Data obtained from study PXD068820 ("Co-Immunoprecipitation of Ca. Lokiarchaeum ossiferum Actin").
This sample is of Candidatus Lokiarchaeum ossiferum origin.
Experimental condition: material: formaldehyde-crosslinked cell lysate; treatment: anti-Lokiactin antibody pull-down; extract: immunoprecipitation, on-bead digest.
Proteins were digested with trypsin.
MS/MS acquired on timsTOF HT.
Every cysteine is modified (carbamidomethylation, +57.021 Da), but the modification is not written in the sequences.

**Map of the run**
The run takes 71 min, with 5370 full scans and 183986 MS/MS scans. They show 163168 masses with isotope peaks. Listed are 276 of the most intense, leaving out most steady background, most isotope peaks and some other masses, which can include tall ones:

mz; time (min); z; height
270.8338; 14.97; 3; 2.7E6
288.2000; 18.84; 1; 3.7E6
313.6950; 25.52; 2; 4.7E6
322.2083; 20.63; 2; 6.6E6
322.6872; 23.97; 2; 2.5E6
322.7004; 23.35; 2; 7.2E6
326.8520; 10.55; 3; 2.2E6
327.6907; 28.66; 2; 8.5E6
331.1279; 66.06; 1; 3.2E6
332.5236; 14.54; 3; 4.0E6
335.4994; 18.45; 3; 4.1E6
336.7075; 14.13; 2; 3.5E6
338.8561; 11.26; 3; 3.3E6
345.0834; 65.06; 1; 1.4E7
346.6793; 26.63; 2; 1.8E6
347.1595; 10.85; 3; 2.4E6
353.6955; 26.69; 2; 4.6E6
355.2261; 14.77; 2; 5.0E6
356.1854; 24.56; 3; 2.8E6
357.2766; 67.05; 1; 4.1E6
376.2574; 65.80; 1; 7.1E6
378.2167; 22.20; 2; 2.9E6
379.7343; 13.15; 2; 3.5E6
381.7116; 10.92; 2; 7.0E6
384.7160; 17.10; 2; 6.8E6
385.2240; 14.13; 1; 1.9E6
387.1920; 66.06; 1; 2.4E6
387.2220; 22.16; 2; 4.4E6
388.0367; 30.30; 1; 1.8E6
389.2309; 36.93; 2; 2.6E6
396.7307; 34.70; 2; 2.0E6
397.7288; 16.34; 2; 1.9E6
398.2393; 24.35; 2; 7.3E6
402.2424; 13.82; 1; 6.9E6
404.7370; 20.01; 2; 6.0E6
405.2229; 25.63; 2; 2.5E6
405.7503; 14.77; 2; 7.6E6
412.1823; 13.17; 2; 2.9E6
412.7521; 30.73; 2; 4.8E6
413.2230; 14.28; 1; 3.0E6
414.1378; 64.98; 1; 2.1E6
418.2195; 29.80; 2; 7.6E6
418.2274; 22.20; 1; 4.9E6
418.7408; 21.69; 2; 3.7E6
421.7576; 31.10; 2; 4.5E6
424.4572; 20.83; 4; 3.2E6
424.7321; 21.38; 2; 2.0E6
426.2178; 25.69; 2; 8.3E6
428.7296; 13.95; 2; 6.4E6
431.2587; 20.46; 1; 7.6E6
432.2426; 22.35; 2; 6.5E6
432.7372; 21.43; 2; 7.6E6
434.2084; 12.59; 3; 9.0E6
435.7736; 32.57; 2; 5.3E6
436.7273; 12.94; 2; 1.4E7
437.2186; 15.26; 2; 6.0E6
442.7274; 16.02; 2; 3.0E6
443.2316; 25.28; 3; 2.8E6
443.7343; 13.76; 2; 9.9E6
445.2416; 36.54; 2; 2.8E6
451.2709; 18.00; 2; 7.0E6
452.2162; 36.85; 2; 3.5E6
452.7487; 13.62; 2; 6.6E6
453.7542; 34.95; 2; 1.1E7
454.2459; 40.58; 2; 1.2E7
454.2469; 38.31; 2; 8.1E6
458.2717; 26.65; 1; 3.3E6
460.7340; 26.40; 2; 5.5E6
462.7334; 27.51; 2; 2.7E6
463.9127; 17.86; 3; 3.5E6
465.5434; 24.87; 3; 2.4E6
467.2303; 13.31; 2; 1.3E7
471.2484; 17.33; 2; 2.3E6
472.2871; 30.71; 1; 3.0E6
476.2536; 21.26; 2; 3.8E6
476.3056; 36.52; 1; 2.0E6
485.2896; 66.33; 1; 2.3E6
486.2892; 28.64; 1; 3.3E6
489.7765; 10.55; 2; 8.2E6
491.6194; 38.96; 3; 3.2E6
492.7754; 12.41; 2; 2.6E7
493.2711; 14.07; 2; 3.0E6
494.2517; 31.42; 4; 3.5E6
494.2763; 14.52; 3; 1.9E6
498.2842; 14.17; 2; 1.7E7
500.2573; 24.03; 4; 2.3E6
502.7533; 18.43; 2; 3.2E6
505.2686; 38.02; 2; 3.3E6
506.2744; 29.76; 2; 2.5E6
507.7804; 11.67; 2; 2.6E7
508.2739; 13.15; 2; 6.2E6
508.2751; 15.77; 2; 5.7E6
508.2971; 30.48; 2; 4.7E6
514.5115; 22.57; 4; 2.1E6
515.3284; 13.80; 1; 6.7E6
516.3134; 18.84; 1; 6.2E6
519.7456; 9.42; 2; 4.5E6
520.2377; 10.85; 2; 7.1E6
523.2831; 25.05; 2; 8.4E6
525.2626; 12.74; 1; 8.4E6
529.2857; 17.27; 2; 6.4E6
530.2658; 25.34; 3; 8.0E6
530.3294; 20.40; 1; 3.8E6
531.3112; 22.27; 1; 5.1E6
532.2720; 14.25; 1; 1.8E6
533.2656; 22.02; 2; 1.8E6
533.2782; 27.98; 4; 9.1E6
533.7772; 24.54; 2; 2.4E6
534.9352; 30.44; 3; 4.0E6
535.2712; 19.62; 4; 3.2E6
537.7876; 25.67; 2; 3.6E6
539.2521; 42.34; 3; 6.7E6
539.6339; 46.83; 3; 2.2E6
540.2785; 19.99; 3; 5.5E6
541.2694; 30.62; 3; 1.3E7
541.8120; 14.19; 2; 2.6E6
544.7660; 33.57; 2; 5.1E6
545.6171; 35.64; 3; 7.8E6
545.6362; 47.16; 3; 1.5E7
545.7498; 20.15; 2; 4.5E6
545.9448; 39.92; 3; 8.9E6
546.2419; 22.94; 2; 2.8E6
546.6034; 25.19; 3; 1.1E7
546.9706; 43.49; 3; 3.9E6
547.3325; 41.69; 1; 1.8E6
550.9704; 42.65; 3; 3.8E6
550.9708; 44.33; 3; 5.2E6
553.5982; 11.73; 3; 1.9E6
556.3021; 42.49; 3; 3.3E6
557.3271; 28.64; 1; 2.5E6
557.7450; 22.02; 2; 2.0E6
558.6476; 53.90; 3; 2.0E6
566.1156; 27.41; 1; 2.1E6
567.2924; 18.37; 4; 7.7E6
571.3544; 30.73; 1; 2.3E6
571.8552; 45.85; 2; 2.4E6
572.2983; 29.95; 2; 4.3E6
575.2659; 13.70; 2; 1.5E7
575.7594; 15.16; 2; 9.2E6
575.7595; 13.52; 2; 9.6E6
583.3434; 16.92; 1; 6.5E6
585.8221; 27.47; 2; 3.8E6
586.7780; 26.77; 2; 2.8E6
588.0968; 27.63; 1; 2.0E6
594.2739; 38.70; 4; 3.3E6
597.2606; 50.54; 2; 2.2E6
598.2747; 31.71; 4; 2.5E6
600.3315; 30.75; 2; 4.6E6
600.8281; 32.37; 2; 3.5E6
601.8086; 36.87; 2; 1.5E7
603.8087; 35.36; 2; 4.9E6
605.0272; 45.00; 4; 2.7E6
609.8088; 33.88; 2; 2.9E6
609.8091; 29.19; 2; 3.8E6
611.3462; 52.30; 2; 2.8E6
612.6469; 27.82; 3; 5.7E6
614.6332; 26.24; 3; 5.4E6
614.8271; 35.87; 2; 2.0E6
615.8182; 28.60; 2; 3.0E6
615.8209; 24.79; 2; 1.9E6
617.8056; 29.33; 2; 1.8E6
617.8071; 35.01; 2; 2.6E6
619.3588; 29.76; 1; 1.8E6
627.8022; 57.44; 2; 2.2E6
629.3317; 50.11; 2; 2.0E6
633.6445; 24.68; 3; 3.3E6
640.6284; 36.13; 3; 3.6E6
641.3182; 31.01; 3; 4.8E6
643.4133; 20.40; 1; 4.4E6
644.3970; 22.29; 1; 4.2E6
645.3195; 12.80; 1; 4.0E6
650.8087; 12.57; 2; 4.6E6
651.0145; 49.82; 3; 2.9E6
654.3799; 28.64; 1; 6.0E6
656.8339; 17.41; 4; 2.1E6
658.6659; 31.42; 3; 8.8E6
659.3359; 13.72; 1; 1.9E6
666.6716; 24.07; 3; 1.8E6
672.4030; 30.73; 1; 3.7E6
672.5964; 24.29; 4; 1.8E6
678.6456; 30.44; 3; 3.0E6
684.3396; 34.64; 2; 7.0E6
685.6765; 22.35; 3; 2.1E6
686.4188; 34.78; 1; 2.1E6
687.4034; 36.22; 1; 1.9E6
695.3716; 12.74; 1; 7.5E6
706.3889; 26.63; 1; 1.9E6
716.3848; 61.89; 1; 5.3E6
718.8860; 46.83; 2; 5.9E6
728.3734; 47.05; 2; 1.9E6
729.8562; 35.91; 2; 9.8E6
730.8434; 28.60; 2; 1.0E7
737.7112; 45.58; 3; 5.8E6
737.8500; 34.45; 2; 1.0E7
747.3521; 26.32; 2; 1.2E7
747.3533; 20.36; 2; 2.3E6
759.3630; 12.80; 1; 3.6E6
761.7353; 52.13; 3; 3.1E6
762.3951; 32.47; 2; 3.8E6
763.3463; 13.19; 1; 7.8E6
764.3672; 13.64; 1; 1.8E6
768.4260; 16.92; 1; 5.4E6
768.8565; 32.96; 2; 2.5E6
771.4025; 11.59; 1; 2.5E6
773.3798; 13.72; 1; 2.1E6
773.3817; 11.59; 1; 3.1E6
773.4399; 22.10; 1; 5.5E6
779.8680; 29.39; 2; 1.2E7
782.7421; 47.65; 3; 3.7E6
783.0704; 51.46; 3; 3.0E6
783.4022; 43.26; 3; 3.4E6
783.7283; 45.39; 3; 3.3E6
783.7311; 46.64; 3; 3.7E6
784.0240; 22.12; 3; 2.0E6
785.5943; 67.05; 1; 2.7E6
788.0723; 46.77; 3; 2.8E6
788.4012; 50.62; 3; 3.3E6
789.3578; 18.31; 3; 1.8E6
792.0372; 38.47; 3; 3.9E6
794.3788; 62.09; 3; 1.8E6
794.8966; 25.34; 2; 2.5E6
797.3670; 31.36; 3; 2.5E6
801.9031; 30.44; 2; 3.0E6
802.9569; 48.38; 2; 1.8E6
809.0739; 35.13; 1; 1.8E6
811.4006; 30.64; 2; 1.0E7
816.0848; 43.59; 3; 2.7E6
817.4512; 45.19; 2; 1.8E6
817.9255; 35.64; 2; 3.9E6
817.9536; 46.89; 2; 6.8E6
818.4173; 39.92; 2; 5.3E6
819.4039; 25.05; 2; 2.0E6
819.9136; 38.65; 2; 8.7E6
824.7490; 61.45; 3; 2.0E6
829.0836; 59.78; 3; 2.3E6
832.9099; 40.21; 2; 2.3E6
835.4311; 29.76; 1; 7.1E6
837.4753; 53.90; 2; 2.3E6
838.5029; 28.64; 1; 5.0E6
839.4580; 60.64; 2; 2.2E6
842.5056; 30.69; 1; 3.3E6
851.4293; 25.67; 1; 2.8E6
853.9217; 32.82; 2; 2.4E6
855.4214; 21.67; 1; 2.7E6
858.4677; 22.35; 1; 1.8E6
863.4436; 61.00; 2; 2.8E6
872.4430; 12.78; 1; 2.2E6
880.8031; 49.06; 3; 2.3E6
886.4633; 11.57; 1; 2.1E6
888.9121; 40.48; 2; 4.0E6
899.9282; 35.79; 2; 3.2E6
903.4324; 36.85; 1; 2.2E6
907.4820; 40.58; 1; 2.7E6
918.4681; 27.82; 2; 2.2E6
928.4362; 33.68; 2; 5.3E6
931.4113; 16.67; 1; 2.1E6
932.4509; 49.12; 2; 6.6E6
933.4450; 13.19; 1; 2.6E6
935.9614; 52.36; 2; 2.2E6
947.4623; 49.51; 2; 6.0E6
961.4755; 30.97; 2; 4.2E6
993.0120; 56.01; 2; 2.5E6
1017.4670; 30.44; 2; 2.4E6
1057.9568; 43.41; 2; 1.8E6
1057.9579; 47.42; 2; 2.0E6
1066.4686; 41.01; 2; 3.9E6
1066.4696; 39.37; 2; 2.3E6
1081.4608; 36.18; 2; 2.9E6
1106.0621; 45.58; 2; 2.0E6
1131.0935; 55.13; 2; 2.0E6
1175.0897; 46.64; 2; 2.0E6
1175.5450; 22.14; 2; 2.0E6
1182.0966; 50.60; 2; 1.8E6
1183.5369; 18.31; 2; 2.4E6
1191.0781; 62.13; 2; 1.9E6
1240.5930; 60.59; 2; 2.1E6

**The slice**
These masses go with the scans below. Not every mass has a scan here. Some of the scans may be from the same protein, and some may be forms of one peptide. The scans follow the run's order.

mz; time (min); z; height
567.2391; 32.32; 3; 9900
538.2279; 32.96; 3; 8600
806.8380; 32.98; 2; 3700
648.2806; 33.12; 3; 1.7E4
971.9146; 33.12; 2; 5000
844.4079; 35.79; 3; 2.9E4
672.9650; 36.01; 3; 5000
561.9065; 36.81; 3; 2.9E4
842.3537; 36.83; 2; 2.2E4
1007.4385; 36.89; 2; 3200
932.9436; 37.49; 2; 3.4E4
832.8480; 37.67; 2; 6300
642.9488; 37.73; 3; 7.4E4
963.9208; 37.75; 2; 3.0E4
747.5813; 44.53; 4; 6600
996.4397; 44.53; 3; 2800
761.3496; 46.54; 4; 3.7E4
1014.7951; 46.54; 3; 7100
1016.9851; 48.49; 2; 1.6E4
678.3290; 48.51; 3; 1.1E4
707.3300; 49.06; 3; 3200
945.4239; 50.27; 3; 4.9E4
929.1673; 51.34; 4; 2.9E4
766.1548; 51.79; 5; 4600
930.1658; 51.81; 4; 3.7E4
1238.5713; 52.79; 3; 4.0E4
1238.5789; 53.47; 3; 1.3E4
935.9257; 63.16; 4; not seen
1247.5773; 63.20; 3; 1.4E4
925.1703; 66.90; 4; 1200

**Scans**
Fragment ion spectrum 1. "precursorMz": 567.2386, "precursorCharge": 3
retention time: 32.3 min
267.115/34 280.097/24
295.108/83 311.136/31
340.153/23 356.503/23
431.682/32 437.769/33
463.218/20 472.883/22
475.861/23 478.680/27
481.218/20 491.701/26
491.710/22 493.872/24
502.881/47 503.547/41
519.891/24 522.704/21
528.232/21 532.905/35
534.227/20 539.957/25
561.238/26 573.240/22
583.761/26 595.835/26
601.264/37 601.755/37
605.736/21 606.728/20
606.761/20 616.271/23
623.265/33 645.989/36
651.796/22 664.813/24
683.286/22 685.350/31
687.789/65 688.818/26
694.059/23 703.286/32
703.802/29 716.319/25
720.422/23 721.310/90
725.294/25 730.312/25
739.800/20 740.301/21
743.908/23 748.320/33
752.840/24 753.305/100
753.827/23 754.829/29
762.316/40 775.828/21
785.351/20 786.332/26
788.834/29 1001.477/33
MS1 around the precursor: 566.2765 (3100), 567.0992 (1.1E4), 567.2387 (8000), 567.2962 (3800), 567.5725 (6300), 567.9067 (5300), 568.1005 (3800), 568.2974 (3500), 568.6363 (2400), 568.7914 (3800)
Annotated peaks: 522.704 y10++, 295.108 b2 +MY, 1001.477 b8, 683.286 b11++ +CGM(ox), 762.316 b13++ +GT, 775.828 y14-H2O++, 753.305 b13-H2O++, 788.834 b14-H2O++, 267.115 a2, 561.238 precursor-H2O+++
Hits:
- MYFLTAHHCGM(ox)GTAS 0.40
- other 0.60

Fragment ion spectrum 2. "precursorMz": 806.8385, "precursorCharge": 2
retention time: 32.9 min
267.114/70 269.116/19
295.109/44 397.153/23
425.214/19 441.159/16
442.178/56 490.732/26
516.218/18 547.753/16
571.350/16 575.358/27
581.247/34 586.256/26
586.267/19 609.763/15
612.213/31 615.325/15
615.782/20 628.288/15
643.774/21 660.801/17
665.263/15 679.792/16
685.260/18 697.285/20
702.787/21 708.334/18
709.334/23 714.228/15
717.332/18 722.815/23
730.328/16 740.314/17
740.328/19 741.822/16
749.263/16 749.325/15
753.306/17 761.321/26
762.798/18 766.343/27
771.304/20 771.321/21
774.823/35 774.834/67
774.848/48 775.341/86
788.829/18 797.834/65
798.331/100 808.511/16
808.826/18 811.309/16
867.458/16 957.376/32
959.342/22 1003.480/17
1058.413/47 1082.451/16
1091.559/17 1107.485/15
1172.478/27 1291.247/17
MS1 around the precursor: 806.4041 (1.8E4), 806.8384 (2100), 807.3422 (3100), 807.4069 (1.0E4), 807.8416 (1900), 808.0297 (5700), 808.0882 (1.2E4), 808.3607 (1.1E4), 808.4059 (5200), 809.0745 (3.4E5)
Annotated peaks: 612.213 y6, 749.263 y7 +H, 957.376 y9 +AH, 1058.413 y10 +T, 586.256 y11++ +L, 295.109 b2 +MY, 442.178 b3 +F, 581.247 b9++, 609.763 b10++ +G, 709.334 b6-H2O, 702.787 b12-H2O++, 753.306 b13-H2O++, 267.114 a2, 774.834 precursor-CH4SO++, 797.834 precursor-H2O++, 798.331 precursor-NH3++, 775.341 precursor-CH4SO++ iso1
Hits:
- MYFLTAHHCGM(ox)GTA 0.99

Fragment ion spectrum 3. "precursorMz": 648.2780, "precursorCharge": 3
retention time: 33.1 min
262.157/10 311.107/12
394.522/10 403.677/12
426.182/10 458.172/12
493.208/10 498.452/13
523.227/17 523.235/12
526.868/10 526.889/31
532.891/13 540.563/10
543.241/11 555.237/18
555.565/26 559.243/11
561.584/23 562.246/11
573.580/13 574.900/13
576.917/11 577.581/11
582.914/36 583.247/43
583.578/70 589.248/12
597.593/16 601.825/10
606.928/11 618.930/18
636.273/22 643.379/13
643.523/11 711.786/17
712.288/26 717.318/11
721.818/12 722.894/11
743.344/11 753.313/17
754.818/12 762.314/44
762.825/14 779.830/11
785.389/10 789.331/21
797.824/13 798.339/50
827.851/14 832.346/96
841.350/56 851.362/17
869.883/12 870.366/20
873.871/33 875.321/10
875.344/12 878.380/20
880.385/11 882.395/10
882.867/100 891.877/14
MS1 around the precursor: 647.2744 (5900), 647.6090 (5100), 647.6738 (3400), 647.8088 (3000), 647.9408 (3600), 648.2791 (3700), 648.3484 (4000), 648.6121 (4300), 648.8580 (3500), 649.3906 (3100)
Annotated peaks: 636.273 y13++, 311.107 b2 +M(ox)Y, 458.172 b3 +F, 743.344 b6 +LTA, 880.385 b7 +H, 589.248 b9++ +HC, 711.786 b12++ +GMG, 762.314 b13++ +T, 797.824 b14++ +A, 841.350 b15++ +S, 891.877 b16++ +T, 753.313 b13-H2O++, 832.346 b15-H2O++, 882.867 b16-H2O++, 712.288 b12++ iso1
Hits:
- M(ox)YFLTAHHCGMGTASTAA 0.99

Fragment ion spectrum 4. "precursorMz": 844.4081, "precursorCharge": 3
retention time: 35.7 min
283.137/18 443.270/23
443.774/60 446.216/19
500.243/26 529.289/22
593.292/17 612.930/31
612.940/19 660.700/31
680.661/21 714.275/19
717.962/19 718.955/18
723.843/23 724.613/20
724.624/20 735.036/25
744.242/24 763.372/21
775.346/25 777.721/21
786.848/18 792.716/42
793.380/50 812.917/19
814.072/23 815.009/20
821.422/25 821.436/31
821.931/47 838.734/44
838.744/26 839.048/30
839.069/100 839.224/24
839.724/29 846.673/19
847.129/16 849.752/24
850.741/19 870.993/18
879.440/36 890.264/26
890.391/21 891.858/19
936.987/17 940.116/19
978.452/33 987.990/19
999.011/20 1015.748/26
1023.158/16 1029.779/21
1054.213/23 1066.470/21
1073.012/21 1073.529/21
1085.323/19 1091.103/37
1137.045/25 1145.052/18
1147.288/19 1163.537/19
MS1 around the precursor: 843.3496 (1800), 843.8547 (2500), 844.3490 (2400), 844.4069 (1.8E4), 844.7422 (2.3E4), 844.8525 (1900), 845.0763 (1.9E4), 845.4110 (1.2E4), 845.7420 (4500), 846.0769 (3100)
Annotated peaks: 443.270 y7++, 529.289 y9++ +GD, 821.422 y14++, 775.346 b8, 763.372 y13-NH3++, 812.917 y14-NH3++, 283.137 b4-H2O, 838.734 precursor-NH3+++, 821.931 y14++ iso1, 839.069 precursor-NH3+++ iso1
Hits:
- GVSGSCNIDVVCPEGDGRRDIIR 0.60
- other 0.40

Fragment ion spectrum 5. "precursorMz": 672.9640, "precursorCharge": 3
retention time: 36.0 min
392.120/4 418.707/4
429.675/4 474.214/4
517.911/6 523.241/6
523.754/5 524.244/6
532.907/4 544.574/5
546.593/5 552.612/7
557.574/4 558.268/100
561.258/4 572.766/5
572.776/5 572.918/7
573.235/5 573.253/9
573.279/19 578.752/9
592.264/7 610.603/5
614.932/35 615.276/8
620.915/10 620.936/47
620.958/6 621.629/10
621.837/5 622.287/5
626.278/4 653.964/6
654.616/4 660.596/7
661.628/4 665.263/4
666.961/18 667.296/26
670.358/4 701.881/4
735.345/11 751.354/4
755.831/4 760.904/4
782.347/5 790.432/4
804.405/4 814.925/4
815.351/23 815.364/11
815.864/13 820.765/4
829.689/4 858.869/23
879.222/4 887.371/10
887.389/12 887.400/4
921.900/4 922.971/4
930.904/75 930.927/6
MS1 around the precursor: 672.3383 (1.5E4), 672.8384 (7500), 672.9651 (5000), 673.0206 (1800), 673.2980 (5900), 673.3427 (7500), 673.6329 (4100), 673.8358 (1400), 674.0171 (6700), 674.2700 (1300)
Annotated peaks: 523.241 y9++, 572.776 y10++ +V, 735.345 y13++ +N(-nh3)ID, 815.364 y14++ +C, 858.869 y15++ +S, 887.389 y16++ +G, 930.904 y17++ +S, 620.936 y17+++, 653.964 y18+++ +V, 921.900 b18++, 666.961 precursor-H2O+++, 667.296 precursor-NH3+++, 815.864 y14++ iso1
Hits:
- GVSGSCN(-nh3)IDVVCPEGDGRR 0.35
- other 0.65

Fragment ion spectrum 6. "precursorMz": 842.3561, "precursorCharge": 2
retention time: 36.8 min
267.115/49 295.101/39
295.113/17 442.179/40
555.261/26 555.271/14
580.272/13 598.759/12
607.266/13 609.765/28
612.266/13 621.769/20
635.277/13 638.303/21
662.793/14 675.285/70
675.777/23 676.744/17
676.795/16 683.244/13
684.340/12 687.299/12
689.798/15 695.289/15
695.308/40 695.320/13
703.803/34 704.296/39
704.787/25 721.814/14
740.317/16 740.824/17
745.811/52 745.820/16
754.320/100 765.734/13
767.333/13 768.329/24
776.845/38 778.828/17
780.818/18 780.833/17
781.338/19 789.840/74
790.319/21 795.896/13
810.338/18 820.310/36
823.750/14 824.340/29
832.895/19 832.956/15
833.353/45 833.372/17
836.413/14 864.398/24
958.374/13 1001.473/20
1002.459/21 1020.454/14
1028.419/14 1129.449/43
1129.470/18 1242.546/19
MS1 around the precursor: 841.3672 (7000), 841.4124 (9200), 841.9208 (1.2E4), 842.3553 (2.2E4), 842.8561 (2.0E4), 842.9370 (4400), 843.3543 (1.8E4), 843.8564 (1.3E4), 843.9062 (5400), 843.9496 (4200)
Compared with scan 2, the neutral mass is about 71.04 Da heavier. Recurring here: that scan's b2, b3 and b10++. Moved by the same mass, divided by the ion's charge: scan 2's y6 to 683.244 (y7 here), y7 to 820.310 (y8 here), y9 to 1028.419 (y10 here), y10 to 1129.449 (y11 here), y11++ to 621.769 (y12++ here).
Annotated peaks: 683.244 y7, 820.310 y8 +H, 1028.419 y10 +AH, 1129.449 y11 +T, 1242.546 y12 +L, 621.769 y12++, 695.308 y13++ +F, 776.845 y14++ +Y, 295.113 b2 +MY, 442.179 b3 +F, 555.261 b4 +L, 864.398 b7 +TAH, 1001.473 b8 +H, 609.765 b10++ +CG, 675.285 b11++ +M, 703.803 b12++ +G, 754.320 b13++ +T, 789.840 b14++ +A, 638.303 b5-H2O, 780.833 b14-H2O++, 267.115 a2, 836.413 a7, 833.353 precursor-H2O++, 781.338 b14-H2O++ iso1
Hits:
- MYFLTAHHCGMGTAS 0.99

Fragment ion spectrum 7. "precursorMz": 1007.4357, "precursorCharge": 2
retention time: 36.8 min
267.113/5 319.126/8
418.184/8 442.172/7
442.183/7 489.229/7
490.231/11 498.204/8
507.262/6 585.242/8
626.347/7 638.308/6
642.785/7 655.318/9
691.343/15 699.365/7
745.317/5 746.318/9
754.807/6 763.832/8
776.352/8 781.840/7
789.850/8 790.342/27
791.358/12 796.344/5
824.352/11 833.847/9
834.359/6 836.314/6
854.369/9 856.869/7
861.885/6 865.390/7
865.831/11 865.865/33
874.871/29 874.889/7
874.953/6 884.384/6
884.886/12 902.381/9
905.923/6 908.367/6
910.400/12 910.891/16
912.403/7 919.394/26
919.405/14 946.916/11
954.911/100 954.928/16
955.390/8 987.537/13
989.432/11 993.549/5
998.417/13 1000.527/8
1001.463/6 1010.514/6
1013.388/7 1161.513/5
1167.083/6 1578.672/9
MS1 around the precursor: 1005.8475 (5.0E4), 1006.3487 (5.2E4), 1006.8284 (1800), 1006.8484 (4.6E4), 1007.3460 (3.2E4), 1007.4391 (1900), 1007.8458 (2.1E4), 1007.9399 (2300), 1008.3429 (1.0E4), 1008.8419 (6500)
Relative to scan 6, this peptide measures about 330.16 Da heavier. Shared peaks include that scan's b3, b8 and b14++. Shifted by that mass, divided by the ion's charge: that scan's b13++ to 919.394 (b17++ here), y7 to 1013.388 (y11 here).
Annotated peaks: 796.344 y9, 1013.388 y11 +CG, 442.183 b3 +MYF, 1001.463 b8, 1161.513 b9 +C, 1578.672 b14, 789.850 b14++, 919.394 b17++ +STA, 954.911 b18++ +A, 489.229 y6-H2O, 638.308 b5-H2O, 745.317 b13-H2O++, 824.352 b15-H2O++, 874.871 b16-H2O++, 910.400 b17-H2O++, 267.113 a2, 998.417 precursor-H2O++
Hits:
- MYFLTAHHCGMGTASTAAS 0.70
- other 0.30

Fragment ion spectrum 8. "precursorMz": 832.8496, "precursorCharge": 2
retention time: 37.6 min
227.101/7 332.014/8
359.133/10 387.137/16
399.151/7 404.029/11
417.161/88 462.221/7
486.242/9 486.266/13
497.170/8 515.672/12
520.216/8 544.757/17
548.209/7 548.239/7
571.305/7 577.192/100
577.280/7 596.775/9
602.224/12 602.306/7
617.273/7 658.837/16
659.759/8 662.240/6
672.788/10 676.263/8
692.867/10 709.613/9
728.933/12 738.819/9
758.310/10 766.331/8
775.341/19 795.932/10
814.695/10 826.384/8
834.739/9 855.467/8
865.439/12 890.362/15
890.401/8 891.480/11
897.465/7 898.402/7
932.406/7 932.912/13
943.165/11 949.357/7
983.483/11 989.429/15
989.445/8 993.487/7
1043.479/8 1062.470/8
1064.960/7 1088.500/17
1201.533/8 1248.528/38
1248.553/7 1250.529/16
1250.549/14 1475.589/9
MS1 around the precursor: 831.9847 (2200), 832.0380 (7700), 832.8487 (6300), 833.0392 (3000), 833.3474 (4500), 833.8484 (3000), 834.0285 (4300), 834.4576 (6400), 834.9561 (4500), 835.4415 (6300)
Annotated peaks: 417.161 y4, 577.192 y5 +C, 676.263 y6 +V, 548.209 b6, 775.341 b8 +NI, 890.362 b9 +D, 989.429 b10 +V, 1088.500 b11 +V, 1248.528 b12 +C, 399.151 y4-H2O, 758.310 b8-NH3, 520.216 a6
Hits:
- GVSGSCNIDVVCPEGD 0.90

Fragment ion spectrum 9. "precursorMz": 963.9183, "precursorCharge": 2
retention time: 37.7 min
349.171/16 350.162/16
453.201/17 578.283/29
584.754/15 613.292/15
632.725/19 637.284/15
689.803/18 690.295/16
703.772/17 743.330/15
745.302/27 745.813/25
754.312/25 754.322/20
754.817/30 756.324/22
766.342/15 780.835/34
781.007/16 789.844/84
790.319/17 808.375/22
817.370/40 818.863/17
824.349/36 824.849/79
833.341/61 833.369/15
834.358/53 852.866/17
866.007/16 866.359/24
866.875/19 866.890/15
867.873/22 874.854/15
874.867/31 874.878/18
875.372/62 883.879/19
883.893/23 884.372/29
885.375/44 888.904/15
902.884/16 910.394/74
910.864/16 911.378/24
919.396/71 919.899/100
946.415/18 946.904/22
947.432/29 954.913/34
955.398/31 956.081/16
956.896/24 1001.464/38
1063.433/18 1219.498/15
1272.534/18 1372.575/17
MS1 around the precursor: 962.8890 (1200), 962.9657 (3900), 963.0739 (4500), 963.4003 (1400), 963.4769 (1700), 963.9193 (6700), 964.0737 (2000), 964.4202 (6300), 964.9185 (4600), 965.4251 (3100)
Relative to scan 3, this peptide measures about 15.99 Da lighter. Shifted by that mass, divided by the ion's charge: scan 3's b13++ to 754.322, b14++ to 789.844, b15++ to 833.341, b16++ to 883.879.
Annotated peaks: 349.171 y4, 578.283 y7 +GTA, 766.342 y9 +GM, 1063.433 y11 +HC, 1372.575 y14 +TAH, 743.330 y15++ +L, 1001.464 b8, 754.322 b13++, 789.844 b14++ +A, 833.341 b15++ +S, 883.879 b16++ +T, 919.396 b17++ +A, 745.302 b13-H2O++, 780.835 b14-H2O++, 824.349 b15-H2O++, 874.867 b16-H2O++, 910.394 b17-H2O++, 954.913 precursor-H2O++, 955.398 precursor-NH3++, 754.817 b13++ iso1, 875.372 b16-H2O++ iso1, 919.899 b17++ iso1
Hits:
- MYFLTAHHCGMGTASTAA 0.99

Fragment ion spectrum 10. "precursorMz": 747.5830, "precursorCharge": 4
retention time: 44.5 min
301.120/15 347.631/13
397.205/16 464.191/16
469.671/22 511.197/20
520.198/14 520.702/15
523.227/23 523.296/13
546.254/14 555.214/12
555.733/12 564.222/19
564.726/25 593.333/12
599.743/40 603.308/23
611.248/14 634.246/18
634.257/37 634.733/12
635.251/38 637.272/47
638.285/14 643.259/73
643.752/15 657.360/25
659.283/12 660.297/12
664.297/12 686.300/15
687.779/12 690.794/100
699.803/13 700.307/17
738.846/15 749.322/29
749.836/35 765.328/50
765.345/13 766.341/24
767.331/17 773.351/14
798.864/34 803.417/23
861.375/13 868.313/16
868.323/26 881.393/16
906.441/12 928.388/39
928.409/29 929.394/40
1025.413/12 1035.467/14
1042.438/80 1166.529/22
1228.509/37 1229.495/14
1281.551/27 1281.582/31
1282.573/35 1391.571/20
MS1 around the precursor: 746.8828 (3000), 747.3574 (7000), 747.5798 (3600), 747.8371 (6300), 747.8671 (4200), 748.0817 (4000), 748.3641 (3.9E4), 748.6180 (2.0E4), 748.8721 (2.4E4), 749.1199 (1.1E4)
Annotated peaks: 523.227 y4, 637.272 y5 +N, 765.328 y6 +Q, 928.388 y7 +Y, 1042.438 y8 +N, 1228.509 y9 +W, 1391.571 y10 +Y, 868.323 b8, 564.222 b11++ +STA, 599.743 b12++ +A, 643.259 b13++ +S, 699.803 b14++ +I, 749.322 b15++ +V, 798.864 b16++ +V, 1025.413 y8-NH3, 687.779 y10-NH3++, 1166.529 y21-NH3++, 555.214 b11-H2O++, 634.246 b13-H2O++, 690.794 b14-H2O++, 464.191 internal-YWN, 564.726 b11++ iso1, 700.307 b14++ iso1, 929.394 y7 iso1
Hits:
- HHCGM(ox)GTASTAASIVVYWNYQNSTCR 0.85
- HH(ox)CGMGTASTAASIVVYWNYQNSTCR 0.05
- H(ox)HCGMGTASTAASIVVYWNYQNSTCR 0.05

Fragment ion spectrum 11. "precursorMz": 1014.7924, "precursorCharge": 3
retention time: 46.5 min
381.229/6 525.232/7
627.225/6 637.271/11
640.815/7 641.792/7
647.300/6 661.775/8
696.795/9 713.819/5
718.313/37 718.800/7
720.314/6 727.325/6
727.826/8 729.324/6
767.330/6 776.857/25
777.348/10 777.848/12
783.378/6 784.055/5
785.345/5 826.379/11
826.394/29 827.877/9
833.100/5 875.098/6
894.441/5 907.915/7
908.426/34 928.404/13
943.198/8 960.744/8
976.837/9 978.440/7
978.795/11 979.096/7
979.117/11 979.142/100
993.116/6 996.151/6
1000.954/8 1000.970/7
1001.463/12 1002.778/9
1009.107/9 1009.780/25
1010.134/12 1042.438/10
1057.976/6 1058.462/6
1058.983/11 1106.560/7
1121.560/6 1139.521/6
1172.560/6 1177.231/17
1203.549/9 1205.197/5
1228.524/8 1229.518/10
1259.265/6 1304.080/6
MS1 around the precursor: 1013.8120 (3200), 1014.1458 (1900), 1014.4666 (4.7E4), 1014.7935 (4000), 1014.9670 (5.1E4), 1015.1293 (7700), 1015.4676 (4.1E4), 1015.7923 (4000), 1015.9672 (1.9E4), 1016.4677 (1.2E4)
Relative to scan 10, the neutral mass is about 55.05 Da heavier. The peaks in common include that scan's y5, y7, y8 and y9. Shifted by that mass, divided by the ion's charge: scan 10's b14++ to 727.325 (b15++ here), b15++ to 776.857 (b16++ here), b16++ to 826.394 (b17++ here).
Annotated peaks: 637.271 y5, 928.404 y7 +YQ, 1042.438 y8 +N, 1228.524 y9 +W, 727.325 b15++, 776.857 b16++ +V, 826.394 b17++ +V, 907.915 b18++ +Y, 1000.954 b19++ +W, 1057.976 b20++ +N, 1139.521 b21++ +Y, 1203.549 b22++ +Q, 1304.080 b24++ +NS, 661.775 b14-H2O++, 718.313 b15-H2O++, 1009.107 precursor-NH3+++, 727.826 b15++ iso1, 1001.463 b19++ iso1, 1229.518 y9 iso1
Hits:
- AHHCGMGTASTAASIVVYWNYQNSTCR 0.90

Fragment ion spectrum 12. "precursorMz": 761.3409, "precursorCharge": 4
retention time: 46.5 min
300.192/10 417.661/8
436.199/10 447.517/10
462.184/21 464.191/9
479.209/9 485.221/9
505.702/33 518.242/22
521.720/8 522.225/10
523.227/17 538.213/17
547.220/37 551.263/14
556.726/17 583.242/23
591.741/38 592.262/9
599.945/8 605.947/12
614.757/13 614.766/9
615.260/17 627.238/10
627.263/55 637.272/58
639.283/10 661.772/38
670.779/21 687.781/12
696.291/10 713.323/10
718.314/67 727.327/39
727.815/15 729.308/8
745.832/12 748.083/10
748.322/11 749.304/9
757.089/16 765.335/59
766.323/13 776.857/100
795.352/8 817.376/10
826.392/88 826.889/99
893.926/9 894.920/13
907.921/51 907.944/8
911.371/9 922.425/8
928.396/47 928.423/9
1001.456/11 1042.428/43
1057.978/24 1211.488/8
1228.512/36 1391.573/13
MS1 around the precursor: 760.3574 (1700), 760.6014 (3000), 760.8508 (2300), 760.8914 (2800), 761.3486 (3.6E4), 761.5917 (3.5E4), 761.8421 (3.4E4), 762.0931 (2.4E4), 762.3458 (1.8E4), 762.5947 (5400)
The same neutral mass as scan 11, at another charge and at about the same time. The peaks in common include scan 11's b16++, b17++, b18++, b20++, y5, y7, y8 and y9.
Annotated peaks: 436.199 y3 +TCR, 523.227 y4 +S, 637.272 y5 +N, 765.335 y6 +Q, 928.396 y7 +Y, 1042.428 y8 +N, 521.720 y8++, 1228.512 y9 +W, 614.766 y9++, 1391.573 y10 +Y, 696.291 y10++, 745.832 y11++ +V, 795.352 y12++ +V, 462.184 b9++, 505.702 b10++ +S, 591.741 b12++ +TA, 627.263 b13++ +A, 670.779 b14++ +S, 447.517 b14+++, 727.327 b15++ +I, 485.221 b15+++, 776.857 b16++ +V, 518.242 b16+++, 826.392 b17++ +V, 551.263 b17+++, 907.921 b18++ +Y, 1057.978 b20++ +WN, 911.371 y7-NH3, 1211.488 y9-NH3, 687.781 y10-NH3++, 922.425 y15-NH3++, 417.661 b8-H2O++, 547.220 b11-H2O++, 661.772 b14-H2O++, 718.314 b15-H2O++, 817.376 b17-H2O++, 757.089 precursor-NH3++++, 300.192 internal-SIV, 464.191 internal-YWN, 522.225 y8++ iso1, 826.889 b17++ iso1
Hits:
- AHHCGMGTASTAASIVVYWNYQNSTCR 0.99

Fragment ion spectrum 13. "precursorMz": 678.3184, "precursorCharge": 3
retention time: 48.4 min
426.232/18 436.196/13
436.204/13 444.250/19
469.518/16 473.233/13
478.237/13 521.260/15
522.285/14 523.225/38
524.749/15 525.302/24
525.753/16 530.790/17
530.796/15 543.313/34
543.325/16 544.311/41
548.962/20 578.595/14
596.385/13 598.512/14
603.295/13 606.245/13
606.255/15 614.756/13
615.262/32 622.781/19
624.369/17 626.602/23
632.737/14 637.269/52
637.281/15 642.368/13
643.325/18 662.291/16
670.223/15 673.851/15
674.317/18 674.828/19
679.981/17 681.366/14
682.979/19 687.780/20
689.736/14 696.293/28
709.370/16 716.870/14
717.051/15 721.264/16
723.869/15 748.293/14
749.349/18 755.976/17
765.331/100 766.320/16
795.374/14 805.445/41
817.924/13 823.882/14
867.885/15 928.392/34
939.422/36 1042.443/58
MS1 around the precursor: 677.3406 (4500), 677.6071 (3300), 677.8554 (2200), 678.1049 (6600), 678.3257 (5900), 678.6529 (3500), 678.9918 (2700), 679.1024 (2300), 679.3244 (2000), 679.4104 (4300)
Against scan 12, the neutral mass is about 1009.40 Da lighter. The peaks in common include scan 12's y3, y4, y5, y6, y7, y8, y9++ and y10++.
Annotated peaks: 436.196 y3 +TCR, 523.225 y4 +S, 637.269 y5 +N, 765.331 y6 +Q, 928.392 y7 +Y, 1042.443 y8 +N, 614.756 y9++ +W, 696.293 y10++ +Y, 795.374 y12++ +VV, 444.250 b5, 543.313 b6 +V, 805.445 b8 +VY, 748.293 y6-NH3, 606.245 y9-NH3++, 687.780 y10-NH3++, 426.232 b5-H2O, 525.302 b6-H2O, 624.369 b7-H2O
Hits:
- TAASIVVYWNYQNSTCR 0.99

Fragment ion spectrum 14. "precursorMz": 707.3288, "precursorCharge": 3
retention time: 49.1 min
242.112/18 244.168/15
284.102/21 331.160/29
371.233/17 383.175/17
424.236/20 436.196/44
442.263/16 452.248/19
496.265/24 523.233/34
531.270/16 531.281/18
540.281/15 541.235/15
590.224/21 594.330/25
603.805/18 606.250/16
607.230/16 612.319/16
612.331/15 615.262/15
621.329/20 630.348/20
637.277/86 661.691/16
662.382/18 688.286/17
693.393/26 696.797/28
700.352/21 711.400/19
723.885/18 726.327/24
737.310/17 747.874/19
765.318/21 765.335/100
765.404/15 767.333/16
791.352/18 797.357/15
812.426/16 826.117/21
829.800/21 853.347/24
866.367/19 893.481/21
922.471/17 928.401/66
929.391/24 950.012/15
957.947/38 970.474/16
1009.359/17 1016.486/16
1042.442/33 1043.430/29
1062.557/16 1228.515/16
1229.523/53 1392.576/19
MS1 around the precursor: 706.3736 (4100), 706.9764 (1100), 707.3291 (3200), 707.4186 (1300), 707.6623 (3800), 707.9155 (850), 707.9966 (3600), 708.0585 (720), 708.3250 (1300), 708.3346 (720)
Against scan 13, the neutral mass is about 87.03 Da heavier. Shared peaks include scan 13's y3, y4, y5, y6, y7 and y8. Moved by the same mass: scan 13's b5 to 531.281 (b6 here), b6 to 630.348 (b7 here).
Annotated peaks: 436.196 y3 +TCR, 523.233 y4 +S, 637.277 y5 +N, 765.335 y6 +Q, 383.175 y6++, 928.401 y7 +Y, 1042.442 y8 +N, 1228.515 y9 +W, 331.160 b4, 531.281 b6 +SI, 630.348 b7 +V, 606.250 y9-NH3++, 737.310 y11-NH3++, 957.947 y16-NH3++, 242.112 b3-H2O, 612.331 b7-H2O, 711.400 b8-H2O, 371.233 internal-ASIV
Hits:
- STAASIVVYWNYQNSTCR 0.99

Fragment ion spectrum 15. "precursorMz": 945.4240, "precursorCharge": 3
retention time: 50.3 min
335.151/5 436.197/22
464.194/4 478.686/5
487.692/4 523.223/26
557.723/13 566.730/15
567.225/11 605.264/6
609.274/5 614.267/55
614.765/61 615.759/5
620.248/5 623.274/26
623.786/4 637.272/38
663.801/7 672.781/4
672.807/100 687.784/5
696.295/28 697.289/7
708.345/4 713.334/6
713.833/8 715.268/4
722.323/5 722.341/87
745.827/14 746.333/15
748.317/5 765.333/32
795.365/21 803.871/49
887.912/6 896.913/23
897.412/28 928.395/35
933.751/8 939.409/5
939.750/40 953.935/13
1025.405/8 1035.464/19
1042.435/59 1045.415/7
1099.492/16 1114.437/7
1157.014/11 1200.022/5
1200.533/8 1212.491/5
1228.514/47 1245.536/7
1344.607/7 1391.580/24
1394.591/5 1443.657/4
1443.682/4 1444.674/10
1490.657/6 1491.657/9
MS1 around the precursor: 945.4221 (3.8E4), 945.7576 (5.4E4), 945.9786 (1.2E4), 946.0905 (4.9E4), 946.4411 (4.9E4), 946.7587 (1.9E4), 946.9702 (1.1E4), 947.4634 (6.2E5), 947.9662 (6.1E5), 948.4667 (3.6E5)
Against scan 12, this peptide measures about 208.08 Da lighter. Shared peaks include scan 12's y7, y8, y9, y9++, y10, y10++, y11++ and y12++. Moved by the same mass, divided by the ion's charge: that scan's b12++ to 487.692 (b10++ here), b14++ to 566.730 (b12++ here), b15++ to 623.274 (b13++ here), b16++ to 672.807 (b14++ here), b17++ to 722.341 (b15++ here).
Annotated peaks: 335.151 y2 +CR, 436.197 y3 +T, 523.223 y4 +S, 637.272 y5 +N, 765.333 y6 +Q, 928.395 y7 +Y, 1042.435 y8 +N, 1228.514 y9 +W, 614.765 y9++, 1391.580 y10 +Y, 696.295 y10++, 1490.657 y11 +V, 745.827 y11++, 795.365 y12++ +V, 715.268 b7, 487.692 b10++ +STA, 1045.415 b11 +A, 566.730 b12++ +S, 1245.536 b13 +I, 623.274 b13++, 1344.607 b14 +V, 672.807 b14++, 1443.682 b15 +V, 722.341 b15++, 803.871 b16++ +Y, 896.913 b17++ +W, 953.935 b18++ +N, 1035.464 b19++ +Y, 1099.492 b20++ +Q, 1200.022 b22++ +NS, 620.248 y5-NH3, 1025.405 y8-NH3, 687.784 y10-NH3++, 478.686 b10-H2O++, 1114.437 b12-H2O, 557.723 b12-H2O++, 614.267 b13-H2O++, 663.801 b14-H2O++, 713.334 b15-H2O++, 887.912 b17-H2O++, 939.409 precursor-H2O+++, 939.750 precursor-NH3+++, 464.194 internal-YWN, 713.833 b15-H2O++ iso1, 746.333 y11++ iso1, 897.412 b17++ iso1, 1200.533 b22++ iso1, 1491.657 y11 iso1
Hits:
- HCGMGTASTAASIVVYWNYQNSTCR 0.99

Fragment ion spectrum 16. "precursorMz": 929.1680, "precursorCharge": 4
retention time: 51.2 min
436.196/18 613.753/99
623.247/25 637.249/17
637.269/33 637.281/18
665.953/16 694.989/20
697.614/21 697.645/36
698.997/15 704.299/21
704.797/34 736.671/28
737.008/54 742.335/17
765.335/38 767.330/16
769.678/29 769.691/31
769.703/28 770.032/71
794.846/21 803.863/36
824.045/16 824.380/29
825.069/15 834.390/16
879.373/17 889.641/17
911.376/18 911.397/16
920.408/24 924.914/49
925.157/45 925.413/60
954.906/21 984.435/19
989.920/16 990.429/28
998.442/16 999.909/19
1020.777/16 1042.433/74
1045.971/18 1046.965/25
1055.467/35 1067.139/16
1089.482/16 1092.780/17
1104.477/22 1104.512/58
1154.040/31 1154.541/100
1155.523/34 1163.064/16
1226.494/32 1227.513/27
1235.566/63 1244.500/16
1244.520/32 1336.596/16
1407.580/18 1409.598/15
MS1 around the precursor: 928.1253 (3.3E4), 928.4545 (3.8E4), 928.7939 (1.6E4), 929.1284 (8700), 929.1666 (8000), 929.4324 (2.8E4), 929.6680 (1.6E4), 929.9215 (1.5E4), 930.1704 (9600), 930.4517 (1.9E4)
Annotated peaks: 436.196 y3 +TCR, 637.269 y5 +NS, 765.335 y6 +Q, 1042.433 y8 +NY, 1244.520 y9 +W(ox), 1407.580 y10 +Y, 704.299 y10++, 1154.541 y20++, 954.906 b18++, 998.442 b19++ +S, 665.953 b19+++, 1104.512 b21++ +IV, 736.671 b21+++, 1154.040 b22++ +V, 769.691 b22+++, 1235.566 b23++ +Y, 824.045 b23+++, 1336.596 b24++ +W(ox), 911.376 y7-NH3, 1226.494 y9-H2O, 613.753 y9-H2O++, 794.846 y12-NH3++, 1045.971 b20-H2O++, 924.914 precursor-NH3++++, 704.797 y10++ iso1, 737.008 b21+++ iso1, 824.380 b23+++ iso1, 925.157 precursor-NH3++++ iso1, 925.413 precursor-NH3++++ iso2
Hits:
- MYFLTAHHCGMGTASTAASIVVYW(ox)NYQNSTCR 0.40
- other 0.60

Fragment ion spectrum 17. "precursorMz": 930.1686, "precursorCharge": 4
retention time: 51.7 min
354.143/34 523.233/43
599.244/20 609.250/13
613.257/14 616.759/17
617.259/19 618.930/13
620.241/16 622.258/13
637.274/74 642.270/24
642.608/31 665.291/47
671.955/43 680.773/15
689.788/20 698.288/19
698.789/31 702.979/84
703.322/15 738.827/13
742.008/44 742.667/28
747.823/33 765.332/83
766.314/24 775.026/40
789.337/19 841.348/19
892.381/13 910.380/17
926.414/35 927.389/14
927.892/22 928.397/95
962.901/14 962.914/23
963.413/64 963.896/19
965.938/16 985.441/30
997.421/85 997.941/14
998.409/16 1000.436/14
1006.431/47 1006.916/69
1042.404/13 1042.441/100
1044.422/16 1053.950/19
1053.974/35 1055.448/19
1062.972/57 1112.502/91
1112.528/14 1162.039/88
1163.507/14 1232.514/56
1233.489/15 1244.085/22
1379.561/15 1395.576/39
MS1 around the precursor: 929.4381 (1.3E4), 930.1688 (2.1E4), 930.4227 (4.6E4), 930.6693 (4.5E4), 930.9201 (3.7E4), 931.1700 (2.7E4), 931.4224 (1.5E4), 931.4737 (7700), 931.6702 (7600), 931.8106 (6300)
Annotated peaks: 523.233 y4, 637.274 y5 +N, 765.332 y6 +Q, 928.397 y7 +Y, 1042.441 y8 +N, 1232.514 y9 +W(kyn), 616.759 y9++, 1395.576 y10 +Y, 698.288 y10++, 747.823 y11++ +V, 841.348 b15++, 927.389 b17++ +TA, 962.914 b18++ +A, 642.270 b18+++, 1006.431 b19++ +S, 1062.972 b20++ +I, 1112.502 b21++ +V, 742.008 b21+++, 1162.039 b22++ +V, 775.026 b22+++, 620.241 y5-NH3, 910.380 y7-H2O, 689.788 y10-NH3++, 738.827 y11-H2O++, 997.421 b19-H2O++, 1053.974 b20-H2O++, 354.143 internal-YW(kyn), 617.259 y9++ iso1, 642.608 b18+++ iso1, 698.789 y10++ iso1, 927.892 b17++ iso1
Hits:
- MYFLTAHHCGM(ox)GTASTAASIVVYW(kyn)NYQNSTCR 0.30
- M(ox)YFLTAHHCGMGTASTAASIVVYW(kyn)NYQNSTCR 0.05
- other 0.65

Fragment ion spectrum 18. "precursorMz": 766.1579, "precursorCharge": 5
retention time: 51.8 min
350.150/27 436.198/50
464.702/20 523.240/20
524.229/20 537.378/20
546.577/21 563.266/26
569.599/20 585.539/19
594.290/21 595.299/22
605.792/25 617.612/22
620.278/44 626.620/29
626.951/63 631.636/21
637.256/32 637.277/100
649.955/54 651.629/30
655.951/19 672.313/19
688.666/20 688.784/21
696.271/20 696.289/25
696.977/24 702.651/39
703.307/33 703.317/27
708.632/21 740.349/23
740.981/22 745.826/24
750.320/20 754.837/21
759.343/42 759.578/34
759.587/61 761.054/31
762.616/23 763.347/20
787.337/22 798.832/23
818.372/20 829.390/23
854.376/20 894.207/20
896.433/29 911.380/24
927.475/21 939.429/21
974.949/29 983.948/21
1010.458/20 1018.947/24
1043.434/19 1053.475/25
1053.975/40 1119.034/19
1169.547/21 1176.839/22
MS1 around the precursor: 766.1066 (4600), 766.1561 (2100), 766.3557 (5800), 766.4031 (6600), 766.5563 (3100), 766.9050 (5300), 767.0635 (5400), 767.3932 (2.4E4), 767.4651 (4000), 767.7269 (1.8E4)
Annotated peaks: none made
Hits: not identified

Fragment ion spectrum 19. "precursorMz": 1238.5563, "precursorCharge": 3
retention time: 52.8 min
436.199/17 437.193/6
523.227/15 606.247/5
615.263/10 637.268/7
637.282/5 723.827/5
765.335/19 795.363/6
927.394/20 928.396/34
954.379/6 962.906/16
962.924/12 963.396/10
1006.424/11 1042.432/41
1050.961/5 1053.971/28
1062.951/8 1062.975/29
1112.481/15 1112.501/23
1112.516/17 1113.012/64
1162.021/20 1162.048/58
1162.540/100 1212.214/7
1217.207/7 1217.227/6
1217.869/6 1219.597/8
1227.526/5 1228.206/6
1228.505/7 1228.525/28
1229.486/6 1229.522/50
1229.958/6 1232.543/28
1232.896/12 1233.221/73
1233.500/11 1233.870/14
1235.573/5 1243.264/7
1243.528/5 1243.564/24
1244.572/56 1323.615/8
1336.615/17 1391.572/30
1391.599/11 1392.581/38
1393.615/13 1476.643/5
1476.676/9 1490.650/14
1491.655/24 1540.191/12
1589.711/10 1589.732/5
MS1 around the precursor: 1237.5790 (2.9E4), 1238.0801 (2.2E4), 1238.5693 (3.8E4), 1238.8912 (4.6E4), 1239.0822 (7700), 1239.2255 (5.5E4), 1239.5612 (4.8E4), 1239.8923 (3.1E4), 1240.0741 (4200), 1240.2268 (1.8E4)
Against scan 10, the neutral mass is about 726.34 Da heavier. Recurring here: scan 10's y4, y5, y6, y7, y8, y9 and y10. Shifted by that mass, divided by the ion's charge: scan 10's b11++ to 927.394 (b17++ here), b12++ to 962.906 (b18++ here), b13++ to 1006.424 (b19++ here), b14++ to 1062.975 (b20++ here), b15++ to 1112.501 (b21++ here).
Annotated peaks: 436.199 y3 +TCR, 523.227 y4 +S, 637.268 y5 +N, 765.335 y6 +Q, 928.396 y7 +Y, 1042.432 y8 +N, 1228.525 y9 +W, 1391.572 y10 +Y, 1490.650 y11 +V, 1589.711 y12 +V, 795.363 y12++, 927.394 b17++, 962.906 b18++ +A, 1006.424 b19++ +S, 1062.975 b20++ +I, 1112.501 b21++ +V, 1162.048 b22++ +V, 1243.564 b23++ +Y, 1336.615 b24++ +W, 1393.615 b25++ +N, 606.247 y9-NH3++, 1053.971 b20-H2O++, 1217.227 precursor-CH4SO+++, 1232.543 precursor-H2O+++, 1232.896 precursor-NH3+++, 1162.540 b22++ iso1, 1392.581 y10 iso1, 1491.655 y11 iso1
Hits:
- MYFLTAHHCGM(ox)GTASTAASIVVYWNYQNSTCR 0.70
- M(ox)YFLTAHHCGMGTASTAASIVVYWNYQNSTCR 0.15

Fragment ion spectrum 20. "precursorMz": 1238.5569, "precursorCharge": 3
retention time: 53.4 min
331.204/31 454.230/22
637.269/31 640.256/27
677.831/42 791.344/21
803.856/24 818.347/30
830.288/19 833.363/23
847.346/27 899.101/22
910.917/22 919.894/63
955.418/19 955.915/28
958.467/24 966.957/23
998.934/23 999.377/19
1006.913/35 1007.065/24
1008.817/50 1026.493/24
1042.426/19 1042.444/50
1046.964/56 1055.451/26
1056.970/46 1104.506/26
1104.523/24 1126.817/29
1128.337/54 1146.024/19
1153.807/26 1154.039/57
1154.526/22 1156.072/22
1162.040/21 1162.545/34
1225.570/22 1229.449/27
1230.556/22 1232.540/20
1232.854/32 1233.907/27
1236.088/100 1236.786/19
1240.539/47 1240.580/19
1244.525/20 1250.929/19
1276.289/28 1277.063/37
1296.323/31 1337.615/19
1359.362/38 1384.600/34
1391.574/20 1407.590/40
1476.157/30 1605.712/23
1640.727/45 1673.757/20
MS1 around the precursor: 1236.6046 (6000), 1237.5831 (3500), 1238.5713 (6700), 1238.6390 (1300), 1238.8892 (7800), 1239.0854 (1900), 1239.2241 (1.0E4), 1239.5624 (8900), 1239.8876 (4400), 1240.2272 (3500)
Annotated peaks: 637.269 y5, 1042.444 y8 +NYQ, 1244.525 y9 +W(ox), 1407.590 y10 +Y, 1605.712 y12 +VV, 1154.526 y20++, 1277.063 y23++ +GMG, 833.363 b15++, 1104.506 b21++, 1154.039 b22++ +V, 1146.024 y20-NH3++, 1384.600 b25-H2O++, 1232.540 precursor-H2O+++, 1232.854 precursor-NH3+++
Hits:
- MYFLTAHHCGMGTASTAASIVVYW(ox)NYQNSTCR 0.40
- other 0.60

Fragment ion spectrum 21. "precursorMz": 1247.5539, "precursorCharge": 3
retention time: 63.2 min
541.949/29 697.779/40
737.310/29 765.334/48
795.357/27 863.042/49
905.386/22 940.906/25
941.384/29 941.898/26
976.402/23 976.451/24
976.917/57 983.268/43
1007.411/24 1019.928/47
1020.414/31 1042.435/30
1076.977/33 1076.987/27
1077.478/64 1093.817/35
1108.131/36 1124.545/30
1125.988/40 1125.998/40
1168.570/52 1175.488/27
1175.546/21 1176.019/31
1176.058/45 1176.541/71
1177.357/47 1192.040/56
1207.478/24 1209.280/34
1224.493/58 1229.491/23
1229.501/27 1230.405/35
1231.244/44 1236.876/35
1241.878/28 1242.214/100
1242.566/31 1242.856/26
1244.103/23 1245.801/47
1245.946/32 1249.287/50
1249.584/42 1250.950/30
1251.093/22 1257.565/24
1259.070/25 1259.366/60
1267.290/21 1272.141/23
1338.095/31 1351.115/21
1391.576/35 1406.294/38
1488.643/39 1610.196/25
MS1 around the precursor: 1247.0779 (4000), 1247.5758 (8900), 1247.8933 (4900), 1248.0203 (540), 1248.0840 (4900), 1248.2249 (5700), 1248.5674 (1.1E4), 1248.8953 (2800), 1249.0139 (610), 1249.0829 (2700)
Annotated peaks: none made
Hits: no peptide assigned

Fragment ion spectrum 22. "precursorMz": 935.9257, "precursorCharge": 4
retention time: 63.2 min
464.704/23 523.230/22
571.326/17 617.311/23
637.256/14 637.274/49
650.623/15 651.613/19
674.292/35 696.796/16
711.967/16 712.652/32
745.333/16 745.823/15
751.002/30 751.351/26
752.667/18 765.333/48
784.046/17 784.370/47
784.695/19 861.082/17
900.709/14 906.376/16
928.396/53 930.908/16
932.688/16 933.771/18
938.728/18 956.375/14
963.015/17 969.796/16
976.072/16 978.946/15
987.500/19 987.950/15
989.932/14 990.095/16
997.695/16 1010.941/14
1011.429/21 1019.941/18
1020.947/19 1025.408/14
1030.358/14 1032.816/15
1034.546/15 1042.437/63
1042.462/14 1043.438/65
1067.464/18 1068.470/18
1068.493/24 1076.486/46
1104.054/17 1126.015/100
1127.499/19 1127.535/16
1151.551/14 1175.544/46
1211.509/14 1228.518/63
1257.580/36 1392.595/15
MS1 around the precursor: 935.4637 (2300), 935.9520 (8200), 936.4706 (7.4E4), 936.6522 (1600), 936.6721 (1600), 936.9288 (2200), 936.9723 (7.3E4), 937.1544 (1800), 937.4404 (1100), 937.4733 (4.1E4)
Annotated peaks: none made
Hits: not identified

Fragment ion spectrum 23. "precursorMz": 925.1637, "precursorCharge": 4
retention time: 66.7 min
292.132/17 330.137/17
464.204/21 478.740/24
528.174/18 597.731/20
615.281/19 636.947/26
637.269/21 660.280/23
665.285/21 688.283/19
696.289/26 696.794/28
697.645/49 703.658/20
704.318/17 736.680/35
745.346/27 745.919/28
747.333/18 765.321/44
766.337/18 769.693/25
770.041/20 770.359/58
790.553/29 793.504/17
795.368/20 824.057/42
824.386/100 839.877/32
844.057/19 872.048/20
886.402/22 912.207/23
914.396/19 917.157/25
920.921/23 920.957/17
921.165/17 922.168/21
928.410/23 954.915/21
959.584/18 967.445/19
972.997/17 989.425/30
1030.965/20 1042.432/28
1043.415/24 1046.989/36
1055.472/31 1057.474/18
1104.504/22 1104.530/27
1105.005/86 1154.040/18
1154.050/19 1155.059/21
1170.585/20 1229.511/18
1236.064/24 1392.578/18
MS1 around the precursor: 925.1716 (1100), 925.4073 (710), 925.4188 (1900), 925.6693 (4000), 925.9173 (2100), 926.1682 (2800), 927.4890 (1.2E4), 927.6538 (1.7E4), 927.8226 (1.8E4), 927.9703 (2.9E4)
Against scan 11, the neutral mass is about 655.27 Da heavier. Shared peaks include scan 11's y5, y7 and y8. Moved by the same mass, divided by the ion's charge: scan 11's b16++ to 1104.504 (b21++ here), b17++ to 1154.040 (b22++ here).
Annotated peaks: 637.269 y5, 765.321 y6 +Q, 928.410 y7 +Y, 1042.432 y8 +N, 696.289 y10++ +YW, 795.368 y12++ +VV, 954.915 b18++, 636.947 b18+++, 703.658 b20+++ +SI, 1104.504 b21++ +V, 736.680 b21+++, 1154.040 b22++ +V, 769.693 b22+++, 824.057 b23+++ +Y, 747.333 y6-H2O, 886.402 y14-H2O++, 989.425 b19-H2O++, 920.921 precursor-NH3++++, 696.794 y10++ iso1, 824.386 b23+++ iso1, 921.165 precursor-NH3++++ iso1
Hits:
- MYFLTAHHCGMGTASTAASIVVYWNYQNSTCR 0.90

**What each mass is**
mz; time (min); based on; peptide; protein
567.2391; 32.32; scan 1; MYFLTAHHCGM(ox)GTAS (only a guess); Protease 1 (P15636) of Achromobacter lyticus, a contaminant, if the peptide is right
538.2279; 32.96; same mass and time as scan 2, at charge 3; MYFLTAHHCGM(ox)GTA; Protease 1 (P15636) of Achromobacter lyticus, a contaminant
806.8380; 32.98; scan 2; MYFLTAHHCGM(ox)GTA; Protease 1 (P15636) of Achromobacter lyticus, a contaminant
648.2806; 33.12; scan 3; M(ox)YFLTAHHCGMGTASTAA; Protease 1 (P15636) of Achromobacter lyticus, a contaminant
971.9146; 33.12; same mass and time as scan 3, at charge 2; M(ox)YFLTAHHCGMGTASTAA; Protease 1 (P15636) of Achromobacter lyticus, a contaminant
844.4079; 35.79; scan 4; GVSGSCNIDVVCPEGDGRRDIIR (uncertain); Protease 1 (P15636) of Achromobacter lyticus, a contaminant, if the peptide is right
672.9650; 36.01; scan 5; GVSGSCN(-nh3)IDVVCPEGDGRR (only a guess); Protease 1 (P15636) of Achromobacter lyticus, a contaminant, if the peptide is right
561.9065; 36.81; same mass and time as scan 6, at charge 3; MYFLTAHHCGMGTAS; Protease 1 (P15636) of Achromobacter lyticus, a contaminant
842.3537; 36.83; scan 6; MYFLTAHHCGMGTAS; Protease 1 (P15636) of Achromobacter lyticus, a contaminant
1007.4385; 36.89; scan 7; MYFLTAHHCGMGTASTAAS (uncertain); Protease 1 (P15636) of Achromobacter lyticus, a contaminant, if the peptide is right
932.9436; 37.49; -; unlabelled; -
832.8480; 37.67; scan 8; GVSGSCNIDVVCPEGD; Protease 1 (P15636) of Achromobacter lyticus, a contaminant
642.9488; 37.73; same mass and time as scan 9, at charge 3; MYFLTAHHCGMGTASTAA; Protease 1 (P15636) of Achromobacter lyticus, a contaminant
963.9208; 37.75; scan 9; MYFLTAHHCGMGTASTAA; Protease 1 (P15636) of Achromobacter lyticus, a contaminant
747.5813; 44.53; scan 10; HHCGM(ox)GTASTAASIVVYWNYQNSTCR (site uncertain); Protease 1 (P15636) of Achromobacter lyticus, a contaminant
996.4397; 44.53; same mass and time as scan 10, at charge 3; HHCGM(ox)GTASTAASIVVYWNYQNSTCR (site uncertain); Protease 1 (P15636) of Achromobacter lyticus, a contaminant
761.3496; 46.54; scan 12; AHHCGMGTASTAASIVVYWNYQNSTCR; Protease 1 (P15636) of Achromobacter lyticus, a contaminant
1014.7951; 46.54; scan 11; AHHCGMGTASTAASIVVYWNYQNSTCR; Protease 1 (P15636) of Achromobacter lyticus, a contaminant
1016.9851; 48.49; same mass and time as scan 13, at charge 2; TAASIVVYWNYQNSTCR; Protease 1 (P15636) of Achromobacter lyticus, a contaminant
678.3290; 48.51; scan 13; TAASIVVYWNYQNSTCR; Protease 1 (P15636) of Achromobacter lyticus, a contaminant
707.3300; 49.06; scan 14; STAASIVVYWNYQNSTCR; Protease 1 (P15636) of Achromobacter lyticus, a contaminant
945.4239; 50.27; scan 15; HCGMGTASTAASIVVYWNYQNSTCR; Protease 1 (P15636) of Achromobacter lyticus, a contaminant
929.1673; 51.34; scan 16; MYFLTAHHCGMGTASTAASIVVYW(ox)NYQNSTCR (only a guess); Protease 1 (P15636) of Achromobacter lyticus, a contaminant, if the peptide is right
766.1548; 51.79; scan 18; unlabelled; -
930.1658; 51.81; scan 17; MYFLTAHHCGM(ox)GTASTAASIVVYW(kyn)NYQNSTCR (only a guess); Protease 1 (P15636) of Achromobacter lyticus, a contaminant, if the peptide is right
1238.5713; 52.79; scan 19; MYFLTAHHCGM(ox)GTASTAASIVVYWNYQNSTCR (site uncertain); Protease 1 (P15636) of Achromobacter lyticus, a contaminant
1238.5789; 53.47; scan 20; MYFLTAHHCGMGTASTAASIVVYW(ox)NYQNSTCR (only a guess); Protease 1 (P15636) of Achromobacter lyticus, a contaminant, if the peptide is right
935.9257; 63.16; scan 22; unlabelled; -
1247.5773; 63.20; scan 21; unlabelled; -
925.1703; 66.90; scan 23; MYFLTAHHCGMGTASTAASIVVYWNYQNSTCR; Protease 1 (P15636) of Achromobacter lyticus, a contaminant

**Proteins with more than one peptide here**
- Scans 2, 3, 6, 8, 9, 10, 11, 12, 13, 14, 15, 19 and 23: 10 peptides of Protease 1 (P15636, Achromobacter lyticus), a common contaminant. These scans cover residues 206-221 and 255-286 of its 653 residues. Scans 1, 4, 5, 7, 16, 17 and 20 may belong here too.